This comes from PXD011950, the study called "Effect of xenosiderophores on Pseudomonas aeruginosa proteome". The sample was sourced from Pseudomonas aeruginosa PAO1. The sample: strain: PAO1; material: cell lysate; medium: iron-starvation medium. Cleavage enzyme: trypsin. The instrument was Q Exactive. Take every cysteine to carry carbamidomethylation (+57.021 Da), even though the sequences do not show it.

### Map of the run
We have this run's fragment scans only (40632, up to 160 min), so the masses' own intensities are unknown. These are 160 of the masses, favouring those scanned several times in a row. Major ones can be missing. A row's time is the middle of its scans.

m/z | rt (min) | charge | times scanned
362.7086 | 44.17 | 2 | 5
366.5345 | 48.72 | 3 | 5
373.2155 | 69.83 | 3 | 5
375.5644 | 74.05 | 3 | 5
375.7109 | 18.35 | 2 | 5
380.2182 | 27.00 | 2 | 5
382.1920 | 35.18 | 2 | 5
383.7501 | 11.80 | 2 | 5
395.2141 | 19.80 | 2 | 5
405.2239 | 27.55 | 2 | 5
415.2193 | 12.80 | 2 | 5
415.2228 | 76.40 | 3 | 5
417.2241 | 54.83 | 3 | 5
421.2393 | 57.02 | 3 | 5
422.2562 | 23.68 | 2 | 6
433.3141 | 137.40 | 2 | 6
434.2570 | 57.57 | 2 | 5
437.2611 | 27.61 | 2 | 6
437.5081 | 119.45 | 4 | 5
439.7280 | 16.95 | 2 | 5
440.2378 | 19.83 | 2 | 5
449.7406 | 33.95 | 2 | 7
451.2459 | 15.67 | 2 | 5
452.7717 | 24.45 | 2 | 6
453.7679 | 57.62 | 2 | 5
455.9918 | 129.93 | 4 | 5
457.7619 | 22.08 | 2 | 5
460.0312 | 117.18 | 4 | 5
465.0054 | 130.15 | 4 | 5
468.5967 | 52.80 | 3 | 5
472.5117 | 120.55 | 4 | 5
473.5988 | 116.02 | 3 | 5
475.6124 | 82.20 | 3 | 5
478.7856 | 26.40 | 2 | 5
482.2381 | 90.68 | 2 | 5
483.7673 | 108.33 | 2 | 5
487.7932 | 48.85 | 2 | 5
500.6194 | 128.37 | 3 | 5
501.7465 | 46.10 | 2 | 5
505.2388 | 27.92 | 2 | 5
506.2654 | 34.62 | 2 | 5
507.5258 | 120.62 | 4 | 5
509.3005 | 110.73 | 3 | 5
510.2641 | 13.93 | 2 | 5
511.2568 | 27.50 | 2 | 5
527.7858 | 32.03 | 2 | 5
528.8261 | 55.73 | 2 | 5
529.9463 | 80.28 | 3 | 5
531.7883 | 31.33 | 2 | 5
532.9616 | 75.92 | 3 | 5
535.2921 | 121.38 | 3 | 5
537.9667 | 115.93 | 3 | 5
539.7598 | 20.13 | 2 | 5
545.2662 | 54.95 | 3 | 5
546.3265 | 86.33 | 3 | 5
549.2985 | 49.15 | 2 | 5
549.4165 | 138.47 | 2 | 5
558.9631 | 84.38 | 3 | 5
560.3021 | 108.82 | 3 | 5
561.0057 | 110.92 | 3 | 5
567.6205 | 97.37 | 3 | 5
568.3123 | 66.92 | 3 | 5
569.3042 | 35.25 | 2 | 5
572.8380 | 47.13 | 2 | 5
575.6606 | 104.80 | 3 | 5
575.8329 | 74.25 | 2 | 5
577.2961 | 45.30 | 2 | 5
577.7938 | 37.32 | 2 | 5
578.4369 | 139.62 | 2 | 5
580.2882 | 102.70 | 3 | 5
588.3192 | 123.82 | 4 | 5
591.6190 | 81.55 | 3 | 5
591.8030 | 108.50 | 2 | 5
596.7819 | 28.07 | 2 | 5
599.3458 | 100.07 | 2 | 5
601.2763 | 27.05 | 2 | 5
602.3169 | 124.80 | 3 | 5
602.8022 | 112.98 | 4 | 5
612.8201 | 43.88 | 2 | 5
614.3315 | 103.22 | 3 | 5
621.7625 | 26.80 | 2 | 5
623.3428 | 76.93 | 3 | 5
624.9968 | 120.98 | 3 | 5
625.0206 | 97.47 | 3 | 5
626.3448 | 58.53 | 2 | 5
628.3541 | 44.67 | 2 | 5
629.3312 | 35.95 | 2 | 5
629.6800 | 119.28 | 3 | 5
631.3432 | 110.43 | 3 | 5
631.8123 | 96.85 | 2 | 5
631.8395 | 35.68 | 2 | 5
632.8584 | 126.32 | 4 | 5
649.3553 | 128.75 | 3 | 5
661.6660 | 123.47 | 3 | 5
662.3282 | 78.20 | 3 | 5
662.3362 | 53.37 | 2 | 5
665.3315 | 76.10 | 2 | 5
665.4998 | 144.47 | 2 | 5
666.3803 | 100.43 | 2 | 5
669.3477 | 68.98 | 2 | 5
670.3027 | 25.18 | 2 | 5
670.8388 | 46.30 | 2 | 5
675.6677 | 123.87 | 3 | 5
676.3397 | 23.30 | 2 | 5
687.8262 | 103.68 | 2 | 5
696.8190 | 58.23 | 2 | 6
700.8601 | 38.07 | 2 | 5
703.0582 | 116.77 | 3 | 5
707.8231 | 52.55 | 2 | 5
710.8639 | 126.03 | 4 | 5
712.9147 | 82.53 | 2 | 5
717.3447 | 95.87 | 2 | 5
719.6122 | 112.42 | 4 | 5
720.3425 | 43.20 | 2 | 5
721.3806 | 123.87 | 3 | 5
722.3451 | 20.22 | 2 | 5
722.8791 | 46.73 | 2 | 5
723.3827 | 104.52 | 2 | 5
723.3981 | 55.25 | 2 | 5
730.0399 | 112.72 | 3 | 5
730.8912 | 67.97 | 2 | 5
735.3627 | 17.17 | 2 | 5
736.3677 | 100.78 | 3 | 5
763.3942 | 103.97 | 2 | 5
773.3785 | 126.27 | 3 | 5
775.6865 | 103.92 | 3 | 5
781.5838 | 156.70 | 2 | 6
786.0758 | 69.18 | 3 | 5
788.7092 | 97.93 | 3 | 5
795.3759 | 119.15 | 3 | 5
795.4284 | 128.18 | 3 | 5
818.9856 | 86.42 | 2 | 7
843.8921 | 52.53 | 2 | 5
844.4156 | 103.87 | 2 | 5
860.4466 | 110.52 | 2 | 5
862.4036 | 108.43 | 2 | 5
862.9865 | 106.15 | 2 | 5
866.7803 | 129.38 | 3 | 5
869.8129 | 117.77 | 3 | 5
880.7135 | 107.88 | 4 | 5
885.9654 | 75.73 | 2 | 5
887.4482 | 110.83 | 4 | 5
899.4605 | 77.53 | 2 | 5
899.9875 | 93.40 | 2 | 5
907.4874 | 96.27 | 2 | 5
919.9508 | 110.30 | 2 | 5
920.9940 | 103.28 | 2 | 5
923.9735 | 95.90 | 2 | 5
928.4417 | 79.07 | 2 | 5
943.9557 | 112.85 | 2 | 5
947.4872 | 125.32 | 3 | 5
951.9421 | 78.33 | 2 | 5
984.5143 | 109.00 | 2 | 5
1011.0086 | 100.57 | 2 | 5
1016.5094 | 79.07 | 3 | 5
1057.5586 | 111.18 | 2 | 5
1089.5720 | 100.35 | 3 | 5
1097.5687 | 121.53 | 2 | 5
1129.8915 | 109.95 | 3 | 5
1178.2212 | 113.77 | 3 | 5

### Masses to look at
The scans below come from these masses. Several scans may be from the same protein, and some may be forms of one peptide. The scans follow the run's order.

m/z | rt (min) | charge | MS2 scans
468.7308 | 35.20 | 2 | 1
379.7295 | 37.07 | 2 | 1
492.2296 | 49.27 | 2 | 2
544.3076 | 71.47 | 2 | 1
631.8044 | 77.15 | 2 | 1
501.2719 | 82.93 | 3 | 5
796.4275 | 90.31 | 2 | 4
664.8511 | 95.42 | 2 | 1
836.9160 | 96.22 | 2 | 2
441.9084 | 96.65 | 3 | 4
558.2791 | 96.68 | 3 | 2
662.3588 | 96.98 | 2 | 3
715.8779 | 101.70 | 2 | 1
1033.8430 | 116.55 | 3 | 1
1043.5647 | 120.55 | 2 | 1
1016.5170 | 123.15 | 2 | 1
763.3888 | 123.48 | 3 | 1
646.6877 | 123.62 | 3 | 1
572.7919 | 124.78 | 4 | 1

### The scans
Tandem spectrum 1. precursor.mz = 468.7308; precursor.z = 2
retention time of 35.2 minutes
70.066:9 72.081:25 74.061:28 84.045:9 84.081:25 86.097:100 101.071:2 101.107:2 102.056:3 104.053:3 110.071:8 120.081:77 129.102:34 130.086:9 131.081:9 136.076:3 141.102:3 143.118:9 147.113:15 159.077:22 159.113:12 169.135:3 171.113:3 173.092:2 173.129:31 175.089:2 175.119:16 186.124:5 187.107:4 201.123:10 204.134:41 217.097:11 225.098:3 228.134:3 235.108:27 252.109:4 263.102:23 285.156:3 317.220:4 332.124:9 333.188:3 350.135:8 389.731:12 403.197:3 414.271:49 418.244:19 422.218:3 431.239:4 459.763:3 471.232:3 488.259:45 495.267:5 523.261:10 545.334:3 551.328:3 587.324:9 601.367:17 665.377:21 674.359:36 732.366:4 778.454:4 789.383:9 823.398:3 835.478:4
Ranking:
1. FDSVGQQR [99%]
Source protein: Alkanesulfonate monooxygenase (ssuD, Q9HYG2)
Peak labels: 120.081 [immonium F], 488.259 [y_4], 674.359 [y_6], 235.108 [a_2], 72.081 [immonium V], 263.102 [b_2], 175.119 [y_1], 587.324 [y_5], 84.045 [immonium Q-NH3], 332.124 [b_3-H2O], 789.383 [y_7], 350.135 [b_3], 431.239 [y_3], 285.156 [internal-VGQ], 471.232 [y_4-NH3], 101.071 [immonium Q]
Probably mixed in: TGINHPLGK (2+), giving 147.113 [y_1], 159.077 [b_2], 204.134 [y_2], 317.220 [y_3], 414.271 [y_4], 523.261 [b_5], 551.328 [y_5], 665.377 [y_6], 778.454 [y_7], 835.478 [y_8]

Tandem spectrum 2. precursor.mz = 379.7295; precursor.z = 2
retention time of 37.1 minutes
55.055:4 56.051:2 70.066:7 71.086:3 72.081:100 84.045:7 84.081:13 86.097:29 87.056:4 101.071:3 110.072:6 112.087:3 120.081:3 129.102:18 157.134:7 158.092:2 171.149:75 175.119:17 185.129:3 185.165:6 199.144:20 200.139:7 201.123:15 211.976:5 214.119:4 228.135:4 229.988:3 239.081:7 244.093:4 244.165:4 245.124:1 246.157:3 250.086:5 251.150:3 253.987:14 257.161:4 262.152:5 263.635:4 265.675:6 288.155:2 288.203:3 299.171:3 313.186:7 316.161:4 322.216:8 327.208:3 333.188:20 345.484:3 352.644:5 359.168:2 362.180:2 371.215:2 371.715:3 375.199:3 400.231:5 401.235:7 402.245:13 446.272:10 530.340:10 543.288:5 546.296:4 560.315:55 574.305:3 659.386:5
Ranking:
1. VVNIASR [99%]
Source protein: Methionine--tRNA ligase (metG, Q9HYC7)
Peak labels: 72.081 [immonium V], 171.149 [a_2], 560.315 [y_5], 86.097 [immonium L/I], 199.144 [b_2], 333.188 [y_3], 175.119 [y_1], 446.272 [y_4], 313.186 [b_3], 157.134 [internal-IA-CO], 200.139 [internal-NI-CO], 262.152 [y_2], 659.386 [y_6], 543.288 [y_5-NH3], 316.161 [y_3-NH3], 87.056 [immonium N], 228.135 [internal-NI], 214.119 [internal-VN], 185.129 [internal-IA], 112.087 [immonium R-NH3], 299.171 [internal-NIA], 371.215 [precursor-NH3++], 158.092 [y_1-NH3], 245.124 [y_2-NH3]

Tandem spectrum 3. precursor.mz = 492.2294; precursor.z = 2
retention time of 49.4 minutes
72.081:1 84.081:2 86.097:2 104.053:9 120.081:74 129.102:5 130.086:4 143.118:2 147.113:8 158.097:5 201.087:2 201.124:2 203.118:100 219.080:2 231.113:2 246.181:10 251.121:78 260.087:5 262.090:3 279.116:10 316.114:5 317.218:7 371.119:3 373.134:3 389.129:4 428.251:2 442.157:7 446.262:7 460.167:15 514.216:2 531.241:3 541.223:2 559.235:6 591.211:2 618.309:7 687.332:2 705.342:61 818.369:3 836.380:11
Ranking:
1. FMSGDEAVK [99%]
Source protein: ATP-dependent Clp protease proteolytic subunit 1 (clpP1, Q9I2U1)
Peak labels: 251.121 [a_2], 120.081 [immonium F], 705.342 [y_7], 836.380 [y_8], 279.116 [b_2], 246.181 [y_2], 104.053 [immonium M], 147.113 [y_1], 446.262 [y_4], 317.218 [y_3], 618.309 [y_6], 129.102 [y_1-H2O], 260.087 [internal-SGD], 316.114 [internal-DEA], 389.129 [internal-SGDE], 130.086 [y_1-NH3], 818.369 [y_8-H2O], 373.134 [internal-GDEA], 687.332 [y_7-H2O], 201.087 [internal-EA], 84.081 [immonium K-NH3], 219.080 [internal-MS], 428.251 [y_4-H2O], 72.081 [immonium V]

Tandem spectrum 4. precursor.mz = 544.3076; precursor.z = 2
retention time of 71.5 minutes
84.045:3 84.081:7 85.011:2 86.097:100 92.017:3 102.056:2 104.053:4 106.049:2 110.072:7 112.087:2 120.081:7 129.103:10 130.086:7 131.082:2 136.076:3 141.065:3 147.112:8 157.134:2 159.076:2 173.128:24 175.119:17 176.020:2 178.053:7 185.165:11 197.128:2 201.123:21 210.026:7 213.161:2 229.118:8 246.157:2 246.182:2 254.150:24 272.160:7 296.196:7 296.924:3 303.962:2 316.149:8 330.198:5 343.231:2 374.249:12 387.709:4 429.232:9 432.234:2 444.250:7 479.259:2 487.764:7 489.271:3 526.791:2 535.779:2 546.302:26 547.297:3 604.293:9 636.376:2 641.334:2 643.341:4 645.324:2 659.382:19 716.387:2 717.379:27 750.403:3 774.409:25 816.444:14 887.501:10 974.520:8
Ranking:
1. LSLDIGDAKR [99%]
Source protein: Methionine--tRNA ligase (metG, Q9HYC7)
Peak labels: 86.097 [immonium L/I], 546.302 [y_5], 774.409 [y_7], 173.128 [a_2], 201.123 [b_2], 659.382 [y_6], 175.119 [y_1], 374.249 [y_3], 887.501 [y_8], 429.232 [b_4], 974.520 [y_9], 316.149 [internal-SLD], 229.118 [internal-LD], 487.764 [y_9++], 296.196 [b_3-H2O], 84.081 [immonium K-NH3], 444.250 [y_8++], 330.198 [y_6++], 387.709 [y_7++], 489.271 [y_4], 479.259 [y_9-NH3++], 112.087 [immonium R-NH3]

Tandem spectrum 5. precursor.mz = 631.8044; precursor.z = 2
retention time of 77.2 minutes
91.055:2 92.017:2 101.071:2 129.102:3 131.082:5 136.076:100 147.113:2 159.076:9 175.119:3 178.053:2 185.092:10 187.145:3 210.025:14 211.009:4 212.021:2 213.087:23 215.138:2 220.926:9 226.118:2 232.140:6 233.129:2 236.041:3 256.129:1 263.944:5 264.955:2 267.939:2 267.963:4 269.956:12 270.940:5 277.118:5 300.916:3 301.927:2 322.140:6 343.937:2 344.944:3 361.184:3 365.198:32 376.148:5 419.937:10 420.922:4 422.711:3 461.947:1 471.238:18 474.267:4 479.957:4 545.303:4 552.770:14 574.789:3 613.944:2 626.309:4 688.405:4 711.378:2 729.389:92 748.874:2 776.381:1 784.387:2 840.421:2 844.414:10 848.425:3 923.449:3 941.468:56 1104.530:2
Ranking:
1. SAYPDPSALEGR [99%]
Source protein: Methionine--tRNA ligase (metG, Q9HYC7)
Peak labels: 136.076 [immonium Y], 729.389 [y_7], 941.468 [y_9], 365.198 [y_7++], 213.087 [internal-PD], 471.238 [y_9++], 552.770 [y_10++], 185.092 [internal-PS], 844.414 [y_8], 159.076 [b_2], 322.140 [b_3], 232.140 [y_2], 131.082 [a_2], 376.148 [internal-YPD], 474.267 [y_4], 545.303 [y_5], 422.711 [y_8++], 923.449 [y_9-H2O], 175.119 [y_1], 361.184 [y_3], 1104.530 [y_10], 711.378 [y_7-H2O], 256.129 [internal-PSA]

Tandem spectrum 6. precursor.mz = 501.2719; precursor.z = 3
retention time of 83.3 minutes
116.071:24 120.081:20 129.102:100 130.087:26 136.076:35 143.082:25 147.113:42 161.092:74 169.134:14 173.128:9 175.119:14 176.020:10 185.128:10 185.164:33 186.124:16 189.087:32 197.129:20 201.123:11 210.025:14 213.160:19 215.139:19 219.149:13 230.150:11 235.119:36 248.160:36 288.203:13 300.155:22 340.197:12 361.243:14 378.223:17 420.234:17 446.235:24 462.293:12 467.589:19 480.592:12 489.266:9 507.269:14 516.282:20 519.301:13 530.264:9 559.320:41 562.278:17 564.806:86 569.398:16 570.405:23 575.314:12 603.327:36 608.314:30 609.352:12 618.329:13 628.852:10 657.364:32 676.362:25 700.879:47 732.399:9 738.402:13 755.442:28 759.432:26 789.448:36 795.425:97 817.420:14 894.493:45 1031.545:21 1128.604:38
Ranking:
1. TSGKPHVGEFTLTK [99%]
Source protein: Type VI secretion system tube protein Hcp (PA2367, Q9I1B2)
Peak labels: 129.102 [y_1-H2O], 795.425 [y_7], 564.806 [y_10++], 161.092 [a_2], 700.879 [y_13++], 894.493 [y_8], 147.113 [y_1], 1128.604 [y_10], 248.160 [y_2], 235.119 [internal-PH], 189.087 [b_2], 657.364 [y_12++], 608.314 [b_6], 130.087 [y_1-NH3], 116.071 [y_2-NH3++], 1031.545 [y_9], 197.129 [internal-TL-H2O], 516.282 [y_9++], 120.081 [immonium F], 467.589 [y_13+++], 215.139 [internal-TL], 562.278 [b_11-H2O++], 420.234 [internal-GKPH], 186.124 [internal-GK], 507.269 [y_9-H2O++], 361.243 [y_3], 738.402 [y_6], 462.293 [y_4], 230.150 [y_2-H2O], 628.852 [y_11++]

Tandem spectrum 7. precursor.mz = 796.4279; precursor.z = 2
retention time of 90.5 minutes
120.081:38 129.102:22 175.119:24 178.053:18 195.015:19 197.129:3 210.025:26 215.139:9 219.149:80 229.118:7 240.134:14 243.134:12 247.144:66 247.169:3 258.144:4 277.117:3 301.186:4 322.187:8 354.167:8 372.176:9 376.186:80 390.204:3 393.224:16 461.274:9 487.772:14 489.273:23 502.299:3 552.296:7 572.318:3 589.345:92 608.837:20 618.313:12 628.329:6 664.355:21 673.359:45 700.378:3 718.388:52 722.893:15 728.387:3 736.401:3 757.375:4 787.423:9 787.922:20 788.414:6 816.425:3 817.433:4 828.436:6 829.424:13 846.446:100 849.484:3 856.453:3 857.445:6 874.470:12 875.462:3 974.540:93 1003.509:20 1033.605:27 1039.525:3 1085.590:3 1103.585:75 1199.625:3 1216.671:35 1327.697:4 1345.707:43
Ranking: unknown

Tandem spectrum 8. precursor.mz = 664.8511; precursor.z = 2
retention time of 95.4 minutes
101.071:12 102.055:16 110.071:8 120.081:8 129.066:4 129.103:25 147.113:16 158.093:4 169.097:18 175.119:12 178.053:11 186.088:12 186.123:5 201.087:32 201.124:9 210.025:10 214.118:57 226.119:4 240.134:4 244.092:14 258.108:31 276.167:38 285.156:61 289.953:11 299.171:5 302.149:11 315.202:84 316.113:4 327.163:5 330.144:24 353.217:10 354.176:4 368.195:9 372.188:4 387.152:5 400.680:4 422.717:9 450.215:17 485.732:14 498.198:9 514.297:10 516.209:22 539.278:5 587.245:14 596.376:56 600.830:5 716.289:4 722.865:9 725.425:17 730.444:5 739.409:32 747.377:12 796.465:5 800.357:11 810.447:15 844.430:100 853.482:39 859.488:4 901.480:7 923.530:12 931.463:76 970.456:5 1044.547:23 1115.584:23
Ranking:
1. VNALSPGWIDTR [99%]
Source protein: Uncharacterized oxidoreductase PA3106 (PA3106, Q51576)
Peak labels: 844.430 [y_7], 931.463 [y_8], 285.156 [b_3], 214.118 [b_2], 276.167 [y_2], 1044.547 [y_9], 1115.584 [y_10], 175.119 [y_1], 747.377 [y_6], 422.717 [y_7++], 186.123 [a_2], 299.171 [internal-NAL], 158.093 [y_1-NH3]

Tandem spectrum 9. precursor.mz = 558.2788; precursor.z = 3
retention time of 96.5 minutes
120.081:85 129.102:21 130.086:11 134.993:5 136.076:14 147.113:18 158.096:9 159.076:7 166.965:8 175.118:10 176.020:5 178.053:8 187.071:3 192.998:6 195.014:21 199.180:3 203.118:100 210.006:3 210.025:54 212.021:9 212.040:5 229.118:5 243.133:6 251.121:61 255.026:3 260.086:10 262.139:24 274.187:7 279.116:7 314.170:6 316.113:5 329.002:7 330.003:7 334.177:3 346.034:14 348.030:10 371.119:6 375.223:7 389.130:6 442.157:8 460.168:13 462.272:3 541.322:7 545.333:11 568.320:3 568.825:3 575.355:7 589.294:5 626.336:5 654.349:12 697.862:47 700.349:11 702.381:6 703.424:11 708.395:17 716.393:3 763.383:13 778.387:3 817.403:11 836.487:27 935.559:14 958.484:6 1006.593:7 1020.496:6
Compared with scan 3, the neutral mass is about 689.37 Da heavier. Recurring here: scan 3's b_2 and y_1. Moved by the same mass: that scan's y_2 to 935.559 (y_8 here), y_3 to 1006.593 (y_9 here).
Ranking:
1. FMSGDEAVKYGLIDK [99%]
Source protein: ATP-dependent Clp protease proteolytic subunit 1 (clpP1, Q9I2U1)
Peak labels: 120.081 [immonium F], 251.121 [a_2], 697.862 [y_13++], 836.487 [y_7], 262.139 [y_2], 129.102 [y_1-H2O], 147.113 [y_1], 708.395 [y_6], 136.076 [immonium Y], 935.559 [y_8], 763.383 [y_14++], 654.349 [y_12++], 545.333 [y_5], 130.086 [y_1-NH3], 260.086 [internal-SGD], 375.223 [y_3], 1006.593 [y_9], 279.116 [b_2], 389.130 [internal-SGDE], 229.118 [internal-ID], 316.113 [internal-DEA], 568.825 [y_10++ isotope], 568.320 [y_10++], 462.272 [internal-AVKY], 334.177 [internal-YGL]

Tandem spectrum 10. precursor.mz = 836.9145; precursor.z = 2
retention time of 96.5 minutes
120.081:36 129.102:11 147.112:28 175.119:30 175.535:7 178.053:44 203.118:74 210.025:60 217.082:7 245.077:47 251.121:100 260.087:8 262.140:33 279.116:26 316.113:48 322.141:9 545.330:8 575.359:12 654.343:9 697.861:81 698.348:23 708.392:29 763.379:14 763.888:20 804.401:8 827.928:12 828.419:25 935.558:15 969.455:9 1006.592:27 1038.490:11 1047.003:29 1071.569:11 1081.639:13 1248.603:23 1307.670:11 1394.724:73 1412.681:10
The same neutral mass as scan 9, in a different charge state and at about the same time. Shared peaks include scan 9's y_2, y_5, y_6, y_8, y_9, y_12++, y_13++ and y_14++.
Ranking:
1. FMSGDEAVKYGLIDK [99%]
Source protein: ATP-dependent Clp protease proteolytic subunit 1 (clpP1, Q9I2U1)
Peak labels: 251.121 [a_2], 697.861 [y_13++], 1394.724 [y_13], 316.113 [internal-DEA], 245.077 [internal-DE], 120.081 [immonium F], 262.140 [y_2], 708.392 [y_6], 147.112 [y_1], 1006.592 [y_9], 279.116 [b_2], 935.558 [y_8], 763.379 [y_14++], 129.102 [y_1-H2O], 1307.670 [y_12], 654.343 [y_12++], 545.330 [y_5], 260.087 [internal-SGD], 217.082 [internal-DE-CO]

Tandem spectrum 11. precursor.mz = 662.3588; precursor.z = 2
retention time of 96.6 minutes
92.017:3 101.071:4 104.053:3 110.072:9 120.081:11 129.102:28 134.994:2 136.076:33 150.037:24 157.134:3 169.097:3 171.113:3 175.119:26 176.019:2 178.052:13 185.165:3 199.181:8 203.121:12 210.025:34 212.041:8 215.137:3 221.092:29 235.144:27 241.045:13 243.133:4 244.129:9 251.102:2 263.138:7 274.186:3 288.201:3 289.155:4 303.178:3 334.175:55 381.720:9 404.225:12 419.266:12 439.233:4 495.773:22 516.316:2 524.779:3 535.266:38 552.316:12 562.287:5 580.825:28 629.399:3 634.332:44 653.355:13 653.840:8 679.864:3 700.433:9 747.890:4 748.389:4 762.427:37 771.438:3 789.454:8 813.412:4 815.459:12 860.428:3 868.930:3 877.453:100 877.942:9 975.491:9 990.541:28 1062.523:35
Ranking:
1. YGLIDKVMTQR [99%]
Source protein: ATP-dependent Clp protease proteolytic subunit 1 (clpP1, Q9I2U1)
Peak labels: 877.453 [y_7], 334.175 [b_3], 634.332 [y_5], 535.266 [y_4], 762.427 [y_6], 136.076 [immonium Y], 221.092 [b_2], 990.541 [y_8], 580.825 [y_10++], 175.119 [y_1], 495.773 [y_8++], 653.355 [precursor-H2O++], 552.316 [y_9++], 404.225 [y_3], 244.129 [internal-DK], 381.720 [y_6++], 789.454 [b_7], 653.840 [precursor-NH3++], 562.287 [b_5], 439.233 [y_7++], 101.071 [immonium Q], 171.113 [internal-GL], 771.438 [b_7-H2O], 303.178 [y_2], 104.053 [immonium M], 860.428 [y_7-NH3]

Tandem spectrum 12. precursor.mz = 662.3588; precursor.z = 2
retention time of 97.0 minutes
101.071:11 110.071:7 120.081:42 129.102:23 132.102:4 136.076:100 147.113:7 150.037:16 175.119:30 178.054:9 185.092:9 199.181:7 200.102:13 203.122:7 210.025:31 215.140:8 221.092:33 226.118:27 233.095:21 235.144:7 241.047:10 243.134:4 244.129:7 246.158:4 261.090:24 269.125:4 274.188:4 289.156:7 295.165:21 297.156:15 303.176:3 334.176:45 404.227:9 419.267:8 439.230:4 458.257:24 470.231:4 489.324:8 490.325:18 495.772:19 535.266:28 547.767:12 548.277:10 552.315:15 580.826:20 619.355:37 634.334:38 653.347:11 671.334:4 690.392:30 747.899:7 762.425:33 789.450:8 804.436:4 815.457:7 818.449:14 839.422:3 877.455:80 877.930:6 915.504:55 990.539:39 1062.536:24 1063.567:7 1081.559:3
Same precursor as scan 11 and at about the same time. The peaks in common include scan 11's y_5, y_6, y_7, y_7++, y_8, y_8++, y_9++ and y_10++.
Ranking:
1. YGLIDKVMTQR [99%]
Source protein: ATP-dependent Clp protease proteolytic subunit 1 (clpP1, Q9I2U1)
Peak labels: 136.076 [immonium Y], 877.455 [y_7], 334.176 [b_3], 990.539 [y_8], 634.334 [y_5], 762.425 [y_6], 221.092 [b_2], 175.119 [y_1], 535.266 [y_4], 233.095 [internal-MT], 580.826 [y_10++], 495.772 [y_8++], 552.315 [y_9++], 101.071 [immonium Q], 653.347 [precursor-H2O++], 404.227 [y_3], 789.450 [b_7], 244.129 [internal-DK], 439.230 [y_7++], 303.176 [y_2]

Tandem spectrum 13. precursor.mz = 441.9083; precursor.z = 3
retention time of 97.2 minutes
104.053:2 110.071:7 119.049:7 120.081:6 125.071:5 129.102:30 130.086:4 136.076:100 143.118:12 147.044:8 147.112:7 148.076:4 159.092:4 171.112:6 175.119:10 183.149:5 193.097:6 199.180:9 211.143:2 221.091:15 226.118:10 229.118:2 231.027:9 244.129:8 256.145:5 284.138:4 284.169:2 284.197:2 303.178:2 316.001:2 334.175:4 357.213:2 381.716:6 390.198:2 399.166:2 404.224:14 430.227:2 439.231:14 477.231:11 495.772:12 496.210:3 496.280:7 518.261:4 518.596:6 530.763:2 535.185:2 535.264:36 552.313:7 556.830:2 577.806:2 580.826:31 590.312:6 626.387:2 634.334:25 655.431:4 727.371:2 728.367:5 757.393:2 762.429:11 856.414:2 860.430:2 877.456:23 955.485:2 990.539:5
Same neutral mass as scan 11, at another charge. The peaks in common include that scan's y_6, y_6++, y_7, y_7++, y_8, y_8++, y_9++ and y_10++.
Ranking:
1. YGLIDKVMTQR [99%]
Source protein: ATP-dependent Clp protease proteolytic subunit 1 (clpP1, Q9I2U1)
Peak labels: 136.076 [immonium Y], 535.264 [y_4], 580.826 [y_10++], 634.334 [y_5], 877.456 [y_7], 221.091 [b_2], 404.224 [y_3], 439.231 [y_7++], 495.772 [y_8++], 143.118 [internal-GL-CO], 762.429 [y_6], 175.119 [y_1], 244.129 [internal-DK], 552.313 [y_9++], 381.716 [y_6++], 193.097 [a_2], 171.112 [internal-GL], 990.539 [y_8], 334.175 [b_3], 104.053 [immonium M], 284.197 [internal-GLI], 229.118 [internal-ID], 357.213 [internal-IDK], 860.430 [y_7-NH3], 430.227 [y_7-H2O++], 303.178 [y_2]
Probably mixed in: LPPWDAKVEHLSGGEK (4+), giving 147.112 [y_1], 211.143 [b_2], 390.198 [y_4], 477.231 [y_5], 590.312 [y_6], 727.371 [y_7], 856.414 [y_8], 955.485 [y_9]

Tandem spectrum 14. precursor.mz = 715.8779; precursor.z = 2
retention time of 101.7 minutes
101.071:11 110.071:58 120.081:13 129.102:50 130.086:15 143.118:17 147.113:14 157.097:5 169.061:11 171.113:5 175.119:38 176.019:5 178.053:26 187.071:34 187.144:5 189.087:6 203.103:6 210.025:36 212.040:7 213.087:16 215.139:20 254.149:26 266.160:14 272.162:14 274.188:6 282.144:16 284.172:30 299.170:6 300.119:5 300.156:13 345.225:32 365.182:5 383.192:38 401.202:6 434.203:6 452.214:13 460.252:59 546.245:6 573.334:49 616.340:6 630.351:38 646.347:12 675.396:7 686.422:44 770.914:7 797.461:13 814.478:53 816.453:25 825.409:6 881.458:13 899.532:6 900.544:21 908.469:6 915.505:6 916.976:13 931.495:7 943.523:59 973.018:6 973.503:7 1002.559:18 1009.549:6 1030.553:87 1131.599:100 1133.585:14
Ranking:
1. EGITSEQLIDAVR [99%]
Source protein: Methionine--tRNA ligase (metG, Q9HYC7)
Peak labels: 1131.599 [y_10], 1030.553 [y_9], 460.252 [y_4], 943.523 [y_8], 814.478 [y_7], 573.334 [y_5], 686.422 [y_6], 175.119 [y_1], 383.192 [b_4-H2O], 187.071 [b_2], 345.225 [y_3], 215.139 [internal-IT], 143.118 [internal-GI-CO], 282.144 [b_3-H2O], 272.162 [a_3], 300.156 [b_3], 797.461 [y_7-NH3], 101.071 [immonium Q], 169.061 [b_2-H2O], 274.188 [y_2], 401.202 [b_4], 189.087 [internal-TS], 171.113 [internal-GI], 187.144 [internal-IT-CO]

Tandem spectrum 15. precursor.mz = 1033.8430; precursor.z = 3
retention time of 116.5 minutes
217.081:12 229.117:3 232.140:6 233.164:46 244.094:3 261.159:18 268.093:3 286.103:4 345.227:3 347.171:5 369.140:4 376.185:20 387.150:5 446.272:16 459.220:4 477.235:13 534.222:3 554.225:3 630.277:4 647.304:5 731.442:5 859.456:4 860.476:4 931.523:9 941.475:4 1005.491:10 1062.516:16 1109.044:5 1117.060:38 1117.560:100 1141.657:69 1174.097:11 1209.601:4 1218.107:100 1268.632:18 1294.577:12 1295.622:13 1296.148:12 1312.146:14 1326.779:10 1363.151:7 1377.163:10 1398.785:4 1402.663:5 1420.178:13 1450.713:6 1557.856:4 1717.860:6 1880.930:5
Ranking:
1. FIDTSTPTLNEYCCAGKPIAEATITIGR [99%]
Source protein: Type VI secretion system tube protein Hcp (PA2367, Q9I1B2)
Peak labels: 1218.107 [y_22++], 1141.657 [y_11], 233.164 [a_2], 376.185 [b_3], 1268.632 [y_23++], 261.159 [b_2], 446.272 [y_4], 1062.516 [y_19++], 1312.146 [y_24++], 1420.178 [y_26++], 477.235 [b_4], 217.081 [internal-DT], 1005.491 [y_18++], 1326.779 [y_13], 931.523 [y_9], 1717.860 [y_16], 232.140 [y_2], 647.304 [b_6-H2O], 731.442 [y_7], 1880.930 [y_17], 860.476 [y_8], 1557.856 [y_15], 1209.601 [y_22-NH3++], 459.220 [b_4-H2O], 244.094 [internal-NE], 229.117 [internal-ID], 345.227 [y_3]

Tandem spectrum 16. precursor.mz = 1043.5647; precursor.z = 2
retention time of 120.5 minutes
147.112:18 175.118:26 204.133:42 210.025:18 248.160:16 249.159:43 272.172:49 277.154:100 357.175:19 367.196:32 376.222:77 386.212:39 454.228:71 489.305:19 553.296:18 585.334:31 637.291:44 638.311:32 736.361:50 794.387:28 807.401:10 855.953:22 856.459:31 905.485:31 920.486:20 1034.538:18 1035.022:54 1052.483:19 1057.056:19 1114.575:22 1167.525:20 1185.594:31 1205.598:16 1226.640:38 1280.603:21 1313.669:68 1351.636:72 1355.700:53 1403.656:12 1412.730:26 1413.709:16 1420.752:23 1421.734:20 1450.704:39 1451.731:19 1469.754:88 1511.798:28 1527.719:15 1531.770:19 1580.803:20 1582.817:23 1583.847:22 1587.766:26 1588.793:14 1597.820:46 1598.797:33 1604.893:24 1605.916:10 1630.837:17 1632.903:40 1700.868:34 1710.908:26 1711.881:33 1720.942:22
Ranking:
1. GGIYLAGVGLAQQSWPAEIR [65%]
Source protein: TIGR01459 family HAD-type hydrolase (PA3886, Q9HXC6), if the peptide is right
Peak labels: 1355.700 [y_12], 1185.594 [y_10], 585.334 [y_5], 1511.798 [y_14], 175.118 [y_1], 1582.817 [y_15], 1114.575 [y_9], 1580.803 [b_16-H2O], 1034.538 [precursor-H2O++]
Probably mixed in: VGDEVHVALDAVEDGFGETK (2+), giving 147.112 [y_1], 248.160 [y_2], 637.291 [b_6], 638.311 [y_6], 736.361 [b_7], 807.401 [b_8], 920.486 [b_9], 1052.483 [y_10], 1280.603 [y_12], 1351.636 [y_13], 1450.704 [y_14], 1587.766 [y_15]

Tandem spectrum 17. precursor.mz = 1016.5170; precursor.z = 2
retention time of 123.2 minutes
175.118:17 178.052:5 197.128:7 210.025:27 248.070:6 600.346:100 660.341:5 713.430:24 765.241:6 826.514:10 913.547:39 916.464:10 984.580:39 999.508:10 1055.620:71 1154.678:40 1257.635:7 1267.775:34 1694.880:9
Ranking:
1. SCEDSWLVAASLIPVTQR [99%]
Source protein: Alkanesulfonate monooxygenase (ssuD, Q9HYG2)
Peak labels: 600.346 [y_5], 1055.620 [y_10], 1154.678 [y_11], 984.580 [y_9], 913.547 [y_8], 1267.775 [y_12], 713.430 [y_6], 175.118 [y_1], 826.514 [y_7], 197.128 [internal-PV], 248.070 [b_2]

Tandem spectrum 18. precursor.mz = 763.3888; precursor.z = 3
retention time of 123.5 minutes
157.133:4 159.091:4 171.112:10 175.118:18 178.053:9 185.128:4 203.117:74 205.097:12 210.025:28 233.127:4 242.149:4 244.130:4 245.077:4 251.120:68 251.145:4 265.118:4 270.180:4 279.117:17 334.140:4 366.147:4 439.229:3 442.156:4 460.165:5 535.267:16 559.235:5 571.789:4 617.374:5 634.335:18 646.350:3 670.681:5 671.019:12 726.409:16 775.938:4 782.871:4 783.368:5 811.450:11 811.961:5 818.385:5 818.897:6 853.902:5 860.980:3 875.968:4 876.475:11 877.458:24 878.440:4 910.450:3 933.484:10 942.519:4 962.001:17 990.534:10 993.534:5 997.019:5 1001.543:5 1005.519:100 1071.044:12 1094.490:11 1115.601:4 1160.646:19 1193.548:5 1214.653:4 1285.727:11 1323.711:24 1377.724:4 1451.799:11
Against scan 9, the neutral mass is about 615.33 Da heavier. The peaks in common include scan 9's b_2. Shifted by that mass: scan 9's y_2 to 877.458 (y_7 here), y_3 to 990.534 (y_8 here), y_5 to 1160.646 (y_10 here), y_6 to 1323.711 (y_11 here), y_7 to 1451.799 (y_12 here).
Ranking:
1. FMSGDEAVKYGLIDKVMTQR [99%]
Source protein: ATP-dependent Clp protease proteolytic subunit 1 (clpP1, Q9I2U1)
Peak labels: 1005.519 [y_18++], 251.120 [a_2], 1323.711 [y_11], 877.458 [y_7], 1160.646 [y_10], 175.118 [y_1], 634.335 [y_5], 279.117 [b_2], 962.001 [y_17++], 726.409 [y_12++], 535.267 [y_4], 1071.044 [y_19++], 1451.799 [y_12], 811.450 [y_14++], 990.534 [y_8], 933.484 [y_16++], 171.112 [internal-AV], 818.897 [b_15-H2O++], 997.019 [y_18-NH3++], 670.681 [y_18+++], 875.968 [y_15++], 775.938 [y_13++], 244.130 [internal-DK], 366.147 [b_3], 245.077 [internal-DE], 439.229 [y_7++]

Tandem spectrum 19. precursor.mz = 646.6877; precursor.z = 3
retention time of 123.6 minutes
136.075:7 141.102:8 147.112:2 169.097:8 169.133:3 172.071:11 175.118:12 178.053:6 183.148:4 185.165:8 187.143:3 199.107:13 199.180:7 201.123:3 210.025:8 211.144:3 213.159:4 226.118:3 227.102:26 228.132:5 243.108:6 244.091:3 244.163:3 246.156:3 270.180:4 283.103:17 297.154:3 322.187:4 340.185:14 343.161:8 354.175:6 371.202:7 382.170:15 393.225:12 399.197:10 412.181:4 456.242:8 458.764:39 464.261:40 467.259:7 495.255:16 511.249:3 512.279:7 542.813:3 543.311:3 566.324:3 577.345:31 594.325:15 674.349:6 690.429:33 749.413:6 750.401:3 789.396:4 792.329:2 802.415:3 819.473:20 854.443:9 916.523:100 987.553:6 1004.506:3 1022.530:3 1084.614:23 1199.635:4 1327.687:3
Ranking:
1. GNAGVLVGADPAPELLAAFR [99%]
Source protein: Methionine--tRNA ligase (metG, Q9HYC7)
Peak labels: 916.523 [y_8], 464.261 [y_4], 458.764 [y_8++], 690.429 [y_6], 577.345 [y_5], 227.102 [internal-PE], 1084.614 [y_10], 819.473 [y_7], 283.103 [b_4-NH3], 495.255 [b_6-NH3], 382.170 [b_5-NH3], 594.325 [b_7-NH3], 340.185 [internal-PEL], 199.107 [internal-PE-CO], 175.118 [y_1], 393.225 [y_3], 172.071 [b_2], 399.197 [b_5], 854.443 [b_10], 343.161 [internal-VGAD], 185.165 [internal-VL-CO], 141.102 [internal-PA-CO], 169.097 [internal-PA], 371.202 [a_5], 512.279 [b_6], 243.108 [b_3], 987.553 [y_9], 228.132 [internal-AGV], 213.159 [internal-VL], 270.180 [internal-GVL], 1199.635 [y_11], 322.187 [y_2], 244.091 [internal-GAD], 543.311 [y_10++ isotope], 1022.530 [b_12], 542.813 [y_10++], 1327.687 [y_13], 1004.506 [b_12-H2O]

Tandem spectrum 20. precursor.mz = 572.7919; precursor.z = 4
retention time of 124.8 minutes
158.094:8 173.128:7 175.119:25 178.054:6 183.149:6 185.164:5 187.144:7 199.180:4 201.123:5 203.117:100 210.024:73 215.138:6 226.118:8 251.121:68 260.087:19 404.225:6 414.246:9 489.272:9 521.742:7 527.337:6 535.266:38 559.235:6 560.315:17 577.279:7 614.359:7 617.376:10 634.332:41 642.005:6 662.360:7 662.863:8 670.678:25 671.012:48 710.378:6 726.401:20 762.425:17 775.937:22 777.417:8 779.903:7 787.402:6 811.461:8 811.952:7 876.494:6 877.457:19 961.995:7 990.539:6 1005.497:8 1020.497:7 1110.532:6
Same neutral mass as scan 18, at another charge. Recurring here: scan 18's y_5, y_7, y_8, y_12++, y_13++, y_14++, y_17++ and y_18+++.
Ranking:
1. FMSGDEAVKYGLIDKVMTQR [99%]
Source protein: ATP-dependent Clp protease proteolytic subunit 1 (clpP1, Q9I2U1)
Peak labels: 251.121 [a_2], 671.012 [y_18+++ isotope], 634.332 [y_5], 535.266 [y_4], 670.678 [y_18+++], 175.119 [y_1], 775.937 [y_13++], 726.401 [y_12++], 877.457 [y_7], 260.087 [internal-SGD], 762.425 [y_6], 811.461 [y_14++], 662.863 [y_11++ isotope], 158.094 [y_1-NH3], 662.360 [y_11++], 961.995 [y_17++], 404.225 [y_3], 990.539 [y_8]

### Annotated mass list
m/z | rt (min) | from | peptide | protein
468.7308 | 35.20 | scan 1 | FDSVGQQR | ssuD
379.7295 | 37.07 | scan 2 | VVNIASR | metG
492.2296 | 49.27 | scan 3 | FMSGDEAVK | clpP1
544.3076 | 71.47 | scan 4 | LSLDIGDAKR | metG
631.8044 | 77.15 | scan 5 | SAYPDPSALEGR | metG
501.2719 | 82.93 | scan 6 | TSGKPHVGEFTLTK | Type VI secretion system tube protein Hcp (Q9I1B2)
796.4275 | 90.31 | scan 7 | unassigned | -
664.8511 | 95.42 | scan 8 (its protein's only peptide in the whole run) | VNALSPGWIDTR | PA3106 (rests on one peptide)
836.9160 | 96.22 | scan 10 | FMSGDEAVKYGLIDK | clpP1
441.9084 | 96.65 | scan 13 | YGLIDKVMTQR | clpP1
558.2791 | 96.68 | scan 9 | FMSGDEAVKYGLIDK | clpP1
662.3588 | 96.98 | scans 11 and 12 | YGLIDKVMTQR | clpP1
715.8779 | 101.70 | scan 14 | EGITSEQLIDAVR | metG
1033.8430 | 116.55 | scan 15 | FIDTSTPTLNEYCCAGKPIAEATITIGR | Type VI secretion system tube protein Hcp (Q9I1B2)
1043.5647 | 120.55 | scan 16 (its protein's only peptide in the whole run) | GGIYLAGVGLAQQSWPAEIR (uncertain) | TIGR01459 family HAD-type hydrolase (Q9HXC6), if the peptide is right (rests on one peptide)
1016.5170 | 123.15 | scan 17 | SCEDSWLVAASLIPVTQR | ssuD
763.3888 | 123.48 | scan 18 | FMSGDEAVKYGLIDKVMTQR | clpP1
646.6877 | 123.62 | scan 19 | GNAGVLVGADPAPELLAAFR | metG
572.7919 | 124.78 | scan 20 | FMSGDEAVKYGLIDKVMTQR | clpP1

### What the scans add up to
- Scans 1 and 17: 2 peptides of Alkanesulfonate monooxygenase (ssuD, Q9HYG2). These scans cover residues 54-71 and 265-272 of its 382 residues.
- Scans 2, 4, 5, 14 and 19: 5 peptides of Methionine--tRNA ligase (metG, Q9HYC7). These scans cover residues 65-77, 388-394, 402-421, 601-610 and 618-629 of its 677 residues.
- Scans 3, 9, 10, 11, 12, 13, 18 and 20: 4 peptides of ATP-dependent Clp protease proteolytic subunit 1 (clpP1, Q9I2U1). These scans cover residues 190-209 of its 213 residues.
- Scans 6 and 15: 2 peptides of Type VI secretion system tube protein Hcp (PA2367, Q9I1B2). These scans cover residues 48-89 of its 165 residues.